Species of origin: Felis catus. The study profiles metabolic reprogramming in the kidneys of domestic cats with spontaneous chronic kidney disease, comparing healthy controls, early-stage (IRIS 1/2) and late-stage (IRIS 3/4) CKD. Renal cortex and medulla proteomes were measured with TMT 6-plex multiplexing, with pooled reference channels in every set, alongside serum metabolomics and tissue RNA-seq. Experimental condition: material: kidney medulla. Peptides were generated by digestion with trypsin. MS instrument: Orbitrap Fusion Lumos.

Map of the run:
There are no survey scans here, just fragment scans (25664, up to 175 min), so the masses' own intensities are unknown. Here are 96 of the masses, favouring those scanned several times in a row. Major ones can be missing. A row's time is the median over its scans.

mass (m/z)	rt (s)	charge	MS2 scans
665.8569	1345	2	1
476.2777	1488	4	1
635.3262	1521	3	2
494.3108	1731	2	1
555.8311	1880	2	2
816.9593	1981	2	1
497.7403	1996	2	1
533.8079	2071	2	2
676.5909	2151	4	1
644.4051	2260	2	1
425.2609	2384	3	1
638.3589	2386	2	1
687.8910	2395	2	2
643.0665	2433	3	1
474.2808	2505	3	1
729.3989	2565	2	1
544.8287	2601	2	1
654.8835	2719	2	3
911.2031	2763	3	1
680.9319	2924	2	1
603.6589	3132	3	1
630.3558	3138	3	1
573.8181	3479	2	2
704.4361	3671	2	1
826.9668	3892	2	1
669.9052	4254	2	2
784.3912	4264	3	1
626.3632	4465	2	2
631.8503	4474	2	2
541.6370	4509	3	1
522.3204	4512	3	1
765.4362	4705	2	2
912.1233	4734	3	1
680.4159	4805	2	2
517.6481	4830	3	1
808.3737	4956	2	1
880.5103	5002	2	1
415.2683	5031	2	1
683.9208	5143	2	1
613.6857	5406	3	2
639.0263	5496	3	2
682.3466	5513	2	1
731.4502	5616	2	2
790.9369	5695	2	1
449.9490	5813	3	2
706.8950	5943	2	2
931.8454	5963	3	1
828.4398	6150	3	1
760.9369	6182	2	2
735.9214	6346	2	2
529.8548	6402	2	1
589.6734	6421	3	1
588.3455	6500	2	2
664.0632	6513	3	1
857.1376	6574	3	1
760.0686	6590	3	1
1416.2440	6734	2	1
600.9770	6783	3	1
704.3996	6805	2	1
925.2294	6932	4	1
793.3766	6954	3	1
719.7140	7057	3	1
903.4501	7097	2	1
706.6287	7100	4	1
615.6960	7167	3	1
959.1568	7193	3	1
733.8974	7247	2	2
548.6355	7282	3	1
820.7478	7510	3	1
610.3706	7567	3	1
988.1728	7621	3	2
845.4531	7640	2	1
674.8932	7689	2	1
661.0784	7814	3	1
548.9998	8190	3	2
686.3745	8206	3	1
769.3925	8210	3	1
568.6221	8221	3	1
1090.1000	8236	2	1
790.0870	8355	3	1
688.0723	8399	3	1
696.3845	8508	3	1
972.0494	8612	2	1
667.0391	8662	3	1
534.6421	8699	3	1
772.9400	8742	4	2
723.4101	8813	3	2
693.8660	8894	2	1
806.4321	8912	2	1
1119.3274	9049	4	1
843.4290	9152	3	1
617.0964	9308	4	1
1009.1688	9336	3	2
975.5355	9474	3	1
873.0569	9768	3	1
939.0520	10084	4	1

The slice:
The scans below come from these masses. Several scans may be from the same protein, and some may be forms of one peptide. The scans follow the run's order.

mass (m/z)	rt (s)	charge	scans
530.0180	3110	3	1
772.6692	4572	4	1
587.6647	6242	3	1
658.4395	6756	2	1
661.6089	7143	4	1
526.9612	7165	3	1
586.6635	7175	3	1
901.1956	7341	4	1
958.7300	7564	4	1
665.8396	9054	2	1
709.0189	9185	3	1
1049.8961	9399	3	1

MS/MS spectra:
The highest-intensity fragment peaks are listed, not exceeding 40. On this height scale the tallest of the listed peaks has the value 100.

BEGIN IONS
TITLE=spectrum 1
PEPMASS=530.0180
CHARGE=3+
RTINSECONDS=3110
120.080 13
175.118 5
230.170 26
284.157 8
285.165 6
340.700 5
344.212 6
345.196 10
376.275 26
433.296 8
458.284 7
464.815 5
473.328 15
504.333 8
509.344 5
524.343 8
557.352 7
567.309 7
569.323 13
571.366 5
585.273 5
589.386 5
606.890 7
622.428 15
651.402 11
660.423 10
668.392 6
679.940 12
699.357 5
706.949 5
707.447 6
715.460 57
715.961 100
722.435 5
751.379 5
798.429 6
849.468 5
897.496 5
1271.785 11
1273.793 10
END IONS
Peptide: [TMT6plex]-DLLK[TMT6plex]ANVK[TMT6plex], 99%
Source protein: Malate dehydrogenase, cytoplasmic (MDH1, Q7YRU4)
Peak identities: 376.275 is y1, 230.170 is whole tag, 622.428 is y7++, 660.423 is y4, 345.196 is b1, 524.343 is p-NH3+++, 557.352 is b6++, 458.284 is b2, 606.890 is b7++, 571.366 is b3, 509.344 is y5++, 464.815 is b4++, 589.386 is y3

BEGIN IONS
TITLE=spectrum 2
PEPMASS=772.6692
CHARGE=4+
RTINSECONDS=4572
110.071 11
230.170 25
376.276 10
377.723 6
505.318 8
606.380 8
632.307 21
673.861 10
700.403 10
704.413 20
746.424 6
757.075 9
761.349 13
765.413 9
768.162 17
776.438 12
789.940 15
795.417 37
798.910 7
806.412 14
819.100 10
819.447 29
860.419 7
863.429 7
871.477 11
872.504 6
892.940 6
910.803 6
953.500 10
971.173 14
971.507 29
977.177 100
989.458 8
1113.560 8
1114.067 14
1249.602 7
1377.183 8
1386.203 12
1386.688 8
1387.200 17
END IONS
Peptide: [TMT6plex]-GTEDEVEK[TMT6plex]YSESVK[TMT6plex]DAQEK[TMT6plex], 99%
Source protein: Tropomyosin 2 (TPM2, A0ABI7X2V9)
Peak identities: 795.417 is b15+++, 819.447 is y5, 230.170 is whole tag, 632.307 is b4, 704.413 is y4, 768.162 is p-H2O++++, 789.940 is y10++, 761.349 is b5, 776.438 is y14+++, 871.477 is y11++, 819.100 is b16+++, 700.403 is y12+++, 376.276 is y1, 673.861 is b8++, 757.075 is b14+++, 989.458 is b7, 505.318 is y2, 860.419 is b6, 798.910 is b10++, 863.429 is b11++, 746.424 is y9++

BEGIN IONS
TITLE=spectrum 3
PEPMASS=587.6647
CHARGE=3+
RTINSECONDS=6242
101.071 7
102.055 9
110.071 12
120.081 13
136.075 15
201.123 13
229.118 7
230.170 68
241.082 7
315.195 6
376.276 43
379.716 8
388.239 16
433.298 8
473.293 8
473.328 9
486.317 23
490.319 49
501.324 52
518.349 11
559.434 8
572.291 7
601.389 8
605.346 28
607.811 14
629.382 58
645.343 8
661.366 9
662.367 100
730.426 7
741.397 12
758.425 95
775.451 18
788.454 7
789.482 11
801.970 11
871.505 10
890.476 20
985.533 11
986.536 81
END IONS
Peptide: [TMT6plex]-ASLQELDLGDNK[TMT6plex], 99%
Source protein: Ribonuclease inhibitor (RNH1, A0ABI7W5Q9)
Peak identities: 662.367 is y4, 758.425 is b5, 986.536 is b7, 230.170 is whole tag, 629.382 is b4, 501.324 is b3, 490.319 is y2, 376.276 is y1, 605.346 is y3, 890.476 is y6, 775.451 is y5, 388.239 is b2, 201.123 is int(SL), 741.397 is b5-NH3, 871.505 is b6, 102.055 is imm. E, 473.328 is a3, 473.293 is y2-NH3, 601.389 is a4, 379.716 is y5-NH3++, 645.343 is y4-NH3, 101.071 is imm. Q, 229.118 is int(LD), 730.426 is a5

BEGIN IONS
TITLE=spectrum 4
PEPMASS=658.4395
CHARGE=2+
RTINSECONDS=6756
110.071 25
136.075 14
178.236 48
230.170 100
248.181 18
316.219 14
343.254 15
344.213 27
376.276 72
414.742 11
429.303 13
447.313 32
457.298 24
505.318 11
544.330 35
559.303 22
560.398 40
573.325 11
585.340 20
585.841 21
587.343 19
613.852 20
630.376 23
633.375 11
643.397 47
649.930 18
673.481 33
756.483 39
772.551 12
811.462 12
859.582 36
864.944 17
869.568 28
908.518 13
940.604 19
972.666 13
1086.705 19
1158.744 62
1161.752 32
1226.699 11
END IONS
Peptide: [TMT6plex]-NLSVILAK[TMT6plex], 99%
Source protein: LDL receptor related protein associated protein 1 (LRPAP1, A0ABI7ZB08)
Peak identities: 230.170 is whole tag, 376.276 is y1, 643.397 is b4, 560.398 is y3, 756.483 is b5, 859.582 is y6, 544.330 is b3, 673.481 is y4, 447.313 is y2, 869.568 is b6, 344.213 is b1, 457.298 is b2, 940.604 is b7, 649.930 is p-NH3++, 316.219 is a1, 429.303 is a2, 972.666 is y7, 772.551 is y5

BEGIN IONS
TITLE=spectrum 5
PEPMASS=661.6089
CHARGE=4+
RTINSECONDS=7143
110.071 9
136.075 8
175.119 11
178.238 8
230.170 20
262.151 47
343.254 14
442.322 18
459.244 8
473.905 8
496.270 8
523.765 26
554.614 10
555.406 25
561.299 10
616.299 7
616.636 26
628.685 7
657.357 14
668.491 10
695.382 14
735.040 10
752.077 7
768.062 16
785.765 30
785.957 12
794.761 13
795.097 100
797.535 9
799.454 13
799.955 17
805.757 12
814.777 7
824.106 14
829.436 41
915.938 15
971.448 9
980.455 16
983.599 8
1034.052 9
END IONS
Peptide: [TMT6plex]-LVILEGELERSEERAEVAESR, 99%
Source protein: Tropomyosin 2 (TPM2, A0ABI7X2V9)
Peak identities: 262.151 is y2, 523.765 is y9++, 555.406 is b3, 230.170 is whole tag, 442.322 is b2, 799.955 is b12++ isotope, 343.254 is b1, 657.357 is p-NH3++++, 799.454 is b12++, 794.761 is b19+++, 175.119 is y1, 668.491 is b4, 561.299 is y5, 797.535 is b5, 459.244 is y8++, 983.599 is b7, 616.299 is y16+++

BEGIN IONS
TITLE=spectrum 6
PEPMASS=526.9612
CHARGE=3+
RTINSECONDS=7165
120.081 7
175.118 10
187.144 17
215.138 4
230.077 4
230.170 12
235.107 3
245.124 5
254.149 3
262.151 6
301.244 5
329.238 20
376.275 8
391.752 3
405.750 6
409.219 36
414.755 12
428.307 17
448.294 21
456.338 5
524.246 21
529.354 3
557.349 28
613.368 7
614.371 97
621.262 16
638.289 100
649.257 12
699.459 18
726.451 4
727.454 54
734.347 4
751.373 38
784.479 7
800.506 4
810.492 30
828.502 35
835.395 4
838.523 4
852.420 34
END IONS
Peptide: [TMT6plex]-VVEGLTINDFSR, 99%
Source protein: Malate dehydrogenase, cytoplasmic (MDH1, Q7YRU4)
Peak identities: 638.289 is y5, 614.371 is b4, 727.454 is b5, 751.373 is y6, 409.219 is y3, 828.502 is b6, 852.420 is y7, 810.492 is b6-H2O, 557.349 is b3, 524.246 is y4, 329.238 is b1, 699.459 is a5, 428.307 is b2, 187.144 is int(LT-CO), 621.262 is y5-NH3, 230.170 is whole tag, 175.118 is y1, 120.081 is imm. F, 262.151 is y2, 245.124 is y2-NH3, 301.244 is a1, 835.395 is y7-NH3, 215.138 is int(LT), 230.077 is int(ND), 734.347 is y6-NH3, 800.506 is a6, 529.354 is a3, 235.107 is int(FS)

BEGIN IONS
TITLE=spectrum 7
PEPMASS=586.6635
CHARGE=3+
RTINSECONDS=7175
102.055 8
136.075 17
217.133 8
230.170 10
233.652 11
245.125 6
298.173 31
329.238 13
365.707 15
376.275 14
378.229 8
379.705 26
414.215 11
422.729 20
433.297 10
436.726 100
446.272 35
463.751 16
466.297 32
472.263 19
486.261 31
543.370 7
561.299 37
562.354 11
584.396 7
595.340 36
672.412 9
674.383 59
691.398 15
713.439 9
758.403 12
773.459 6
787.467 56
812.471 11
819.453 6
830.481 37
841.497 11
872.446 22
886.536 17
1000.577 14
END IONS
Peptide: [TMT6plex]-VHEYNVLLDALSR, 99%
Source protein: LDL receptor related protein associated protein 1 (LRPAP1, A0ABI7ZB08)
Peak identities: 436.726 is b5++, 674.383 is y6, 787.467 is y7, 561.299 is y5, 595.340 is b3, 446.272 is y4, 466.297 is b2, 298.173 is b3++, 486.261 is b6++, 379.705 is b4++, 872.446 is b5, 136.075 is imm. Y, 886.536 is y8, 1000.577 is y9, 329.238 is b1, 758.403 is b4, 233.652 is b2++, 230.170 is whole tag, 102.055 is imm. E, 245.125 is y2-NH3

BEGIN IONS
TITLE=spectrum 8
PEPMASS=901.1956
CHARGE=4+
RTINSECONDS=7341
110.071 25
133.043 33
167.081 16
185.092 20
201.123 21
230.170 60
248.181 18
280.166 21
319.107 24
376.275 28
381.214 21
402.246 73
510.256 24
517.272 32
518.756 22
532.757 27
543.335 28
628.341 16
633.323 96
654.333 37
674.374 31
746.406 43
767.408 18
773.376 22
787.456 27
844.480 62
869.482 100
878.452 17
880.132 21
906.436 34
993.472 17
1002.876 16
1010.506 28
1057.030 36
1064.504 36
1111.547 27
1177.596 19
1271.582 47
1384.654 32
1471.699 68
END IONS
Peptide: C[Carbamidomethyl]K[TMT6plex]DIC[Carbamidomethyl]SALQANPSLTELSLC[Carbamidomethyl]TNELHDAGVR, 99%
Source protein: Ribonuclease inhibitor (RNH1, A0ABI7W5Q9)
Peak identities: 633.323 is b3, 402.246 is y4, 1471.699 is y13, 230.170 is whole tag, 1271.582 is y11, 746.406 is b4, 654.333 is y6, 1064.504 is b7, 1057.030 is b17-H2O++, 906.436 is b5, 133.043 is a1, 517.272 is y5, 1384.654 is y12, 1010.506 is y9, 1111.547 is y10, 532.757 is b7++, 110.071 is imm. H, 319.107 is int(C[Carbamidomethyl]SA), 201.123 is int(SL), 185.092 is int(PS), 1177.596 is b8, 767.408 is y7, 993.472 is b6, 878.452 is y8-H2O, 167.081 is int(PS-H2O)

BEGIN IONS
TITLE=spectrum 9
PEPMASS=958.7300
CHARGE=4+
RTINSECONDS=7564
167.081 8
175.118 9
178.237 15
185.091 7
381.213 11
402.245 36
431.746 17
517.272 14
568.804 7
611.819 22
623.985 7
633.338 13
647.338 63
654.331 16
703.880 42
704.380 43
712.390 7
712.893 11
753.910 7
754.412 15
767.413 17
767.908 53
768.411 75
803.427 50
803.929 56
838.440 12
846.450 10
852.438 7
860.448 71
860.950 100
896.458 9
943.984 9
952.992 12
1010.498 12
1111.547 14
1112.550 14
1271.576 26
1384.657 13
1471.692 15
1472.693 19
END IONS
Compared with scan 8, this peptide measures about 230.14 Da heavier. The peaks in common include that scan's y5, y6, y7, y9, y10, y11, y12 and y13.
Peptide: [TMT6plex]-C[Carbamidomethyl]K[TMT6plex]DIC[Carbamidomethyl]SALQAN[Deamidated]PSLTELSLC[Carbamidomethyl]TNELHDAGVR, 90%
Source protein: Ribonuclease inhibitor (RNH1, A0ABI7W5Q9)
Peak identities: 768.411 is b9++ isotope, 647.338 is b7++, 803.929 is b10++ isotope, 767.908 is b9++, 803.427 is b10++, 704.380 is b8++ isotope, 703.880 is b8++, 402.245 is y4, 1271.576 is y11, 611.819 is b6++, 1472.693 is y13 isotope, 767.413 is y7, 431.746 is b3++, 654.331 is y6, 1471.692 is y13, 1112.550 is y10 isotope, 517.272 is y5, 1111.547 is y10, 1384.657 is y12, 952.992 is b13++, 1010.498 is y9, 943.984 is b13-H2O++, 175.118 is y1, 896.458 is y8, 167.081 is int(PS-H2O), 185.091 is int(PS)

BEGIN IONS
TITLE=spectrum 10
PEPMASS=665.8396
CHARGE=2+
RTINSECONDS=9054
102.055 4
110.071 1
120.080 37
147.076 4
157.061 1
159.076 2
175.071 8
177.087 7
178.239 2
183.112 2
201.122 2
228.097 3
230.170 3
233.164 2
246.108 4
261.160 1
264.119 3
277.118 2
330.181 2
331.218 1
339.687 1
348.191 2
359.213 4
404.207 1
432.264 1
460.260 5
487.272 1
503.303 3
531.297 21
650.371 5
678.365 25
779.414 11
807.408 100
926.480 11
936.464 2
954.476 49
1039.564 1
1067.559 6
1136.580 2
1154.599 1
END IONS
Peptide: [TMT6plex]-ETAFEFLSSA, 99%
Source protein: Malate dehydrogenase, cytoplasmic (MDH1, Q7YRU4)
Peak identities: 807.408 is b5, 954.476 is b6, 120.080 is imm. F, 678.365 is b4, 531.297 is b3, 779.414 is a5, 926.480 is a6, 175.071 is int(SS), 177.087 is y2, 1067.559 is b7, 650.371 is a4, 460.260 is b2, 102.055 is imm. E, 359.213 is b1, 147.076 is int(SS-CO), 246.108 is y3-H2O, 230.170 is whole tag, 264.119 is y3, 503.303 is a3, 330.181 is int(FLS-H2O), 159.076 is y2-H2O, 1136.580 is b8-H2O, 233.164 is int(FL-CO), 277.118 is int(FE), 201.122 is int(LS), 936.464 is b6-H2O, 348.191 is int(FLS), 183.112 is int(LS-H2O), 1039.564 is a7, 157.061 is int(SS-H2O), 331.218 is a1, 261.160 is int(FL), 1154.599 is b8, 432.264 is a2

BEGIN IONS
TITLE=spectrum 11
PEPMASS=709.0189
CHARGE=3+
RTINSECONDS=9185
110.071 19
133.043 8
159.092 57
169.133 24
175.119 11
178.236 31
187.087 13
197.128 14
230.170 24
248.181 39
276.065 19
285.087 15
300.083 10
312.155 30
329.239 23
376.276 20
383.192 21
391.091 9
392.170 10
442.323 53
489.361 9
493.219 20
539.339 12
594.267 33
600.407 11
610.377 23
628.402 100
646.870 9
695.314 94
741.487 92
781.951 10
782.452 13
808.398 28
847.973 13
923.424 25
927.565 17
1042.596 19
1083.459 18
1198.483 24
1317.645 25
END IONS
Peptide: [TMT6plex]-VLWLWDC[Carbamidomethyl]DITTTGC[Carbamidomethyl]R, 99%
Source protein: Ribonuclease inhibitor (RNH1, A0ABI7W5Q9)
Peak identities: 628.402 is b3, 695.314 is y6, 741.487 is b4, 159.092 is imm. W, 442.323 is b2, 594.267 is y5, 808.398 is y7, 1317.645 is b8, 923.424 is y8, 1198.483 is y10, 230.170 is whole tag, 329.239 is b1, 493.219 is y4, 276.065 is int(DC[Carbamidomethyl]), 1042.596 is b6, 1083.459 is y9, 927.565 is b5, 600.407 is a3, 175.119 is y1, 392.170 is y3, 391.091 is int(DC[Carbamidomethyl]D), 133.043 is imm. C(cam)

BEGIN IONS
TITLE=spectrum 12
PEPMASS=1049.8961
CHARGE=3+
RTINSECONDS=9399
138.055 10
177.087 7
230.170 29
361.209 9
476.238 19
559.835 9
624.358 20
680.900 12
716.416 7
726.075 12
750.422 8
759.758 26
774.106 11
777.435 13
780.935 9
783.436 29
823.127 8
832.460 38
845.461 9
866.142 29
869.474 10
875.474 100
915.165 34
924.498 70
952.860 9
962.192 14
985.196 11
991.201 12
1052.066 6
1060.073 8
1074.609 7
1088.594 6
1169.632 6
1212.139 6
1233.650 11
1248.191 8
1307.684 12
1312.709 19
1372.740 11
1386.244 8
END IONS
Peptide: [TMT6plex]-MDLTAK[TMT6plex]ELAEEK[TMT6plex]ETAFEFLSSA, 99%
Source protein: Malate dehydrogenase, cytoplasmic (MDH1, Q7YRU4)
Peak identities: 230.170 is whole tag, 624.358 is b7++, 476.238 is b2, 1312.709 is b17++, 680.900 is b8++, 559.835 is b6++, 845.461 is b11++, 361.209 is b1, 780.935 is b10++, 1248.191 is b16++, 1386.244 is b18++, 716.416 is b9++, 177.087 is y2

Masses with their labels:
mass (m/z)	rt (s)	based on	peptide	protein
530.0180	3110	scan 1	[TMT6plex]-DLLK[TMT6plex]ANVK[TMT6plex]	MDH1
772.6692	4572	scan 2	[TMT6plex]-GTEDEVEK[TMT6plex]YSESVK[TMT6plex]DAQEK[TMT6plex]	TPM2
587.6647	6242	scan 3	[TMT6plex]-ASLQELDLGDNK[TMT6plex]	RNH1
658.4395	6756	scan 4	[TMT6plex]-NLSVILAK[TMT6plex]	LRPAP1
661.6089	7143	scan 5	[TMT6plex]-LVILEGELERSEERAEVAESR	TPM2
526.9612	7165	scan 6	[TMT6plex]-VVEGLTINDFSR	MDH1
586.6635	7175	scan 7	[TMT6plex]-VHEYNVLLDALSR	LRPAP1
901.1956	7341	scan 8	C[Carbamidomethyl]K[TMT6plex]DIC[Carbamidomethyl]SALQANPSLTELSLC[Carbamidomethyl]TNELHDAGVR	RNH1
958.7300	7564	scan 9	[TMT6plex]-C[Carbamidomethyl]K[TMT6plex]DIC[Carbamidomethyl]SALQAN[Deamidated]PSLTELSLC[Carbamidomethyl]TNELHDAGVR	RNH1
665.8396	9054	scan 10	[TMT6plex]-ETAFEFLSSA	MDH1
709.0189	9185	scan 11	[TMT6plex]-VLWLWDC[Carbamidomethyl]DITTTGC[Carbamidomethyl]R	RNH1
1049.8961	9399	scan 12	[TMT6plex]-MDLTAK[TMT6plex]ELAEEK[TMT6plex]ETAFEFLSSA	MDH1

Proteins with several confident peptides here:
- Scans 1, 6, 10 and 12: 4 peptides of Malate dehydrogenase, cytoplasmic (MDH1, Q7YRU4). These scans cover residues 100-107, 299-310 and 313-334 of its 334 residues.
- Scans 2 and 5: 2 peptides of Tropomyosin 2 (TPM2, A0ABI7X2V9). These scans cover residues 52-70 and 169-189 of its 284 residues.
- Scans 3, 8, 9 and 11: 3 peptides of Ribonuclease inhibitor (RNH1, A0ABI7W5Q9). These scans cover residues 83-112, 265-276 and 298-312 of its 499 residues.
- Scans 4 and 7: 2 peptides of LDL receptor related protein associated protein 1 (LRPAP1, A0ABI7ZB08). These scans cover residues 214-221 and 338-350 of its 513 residues.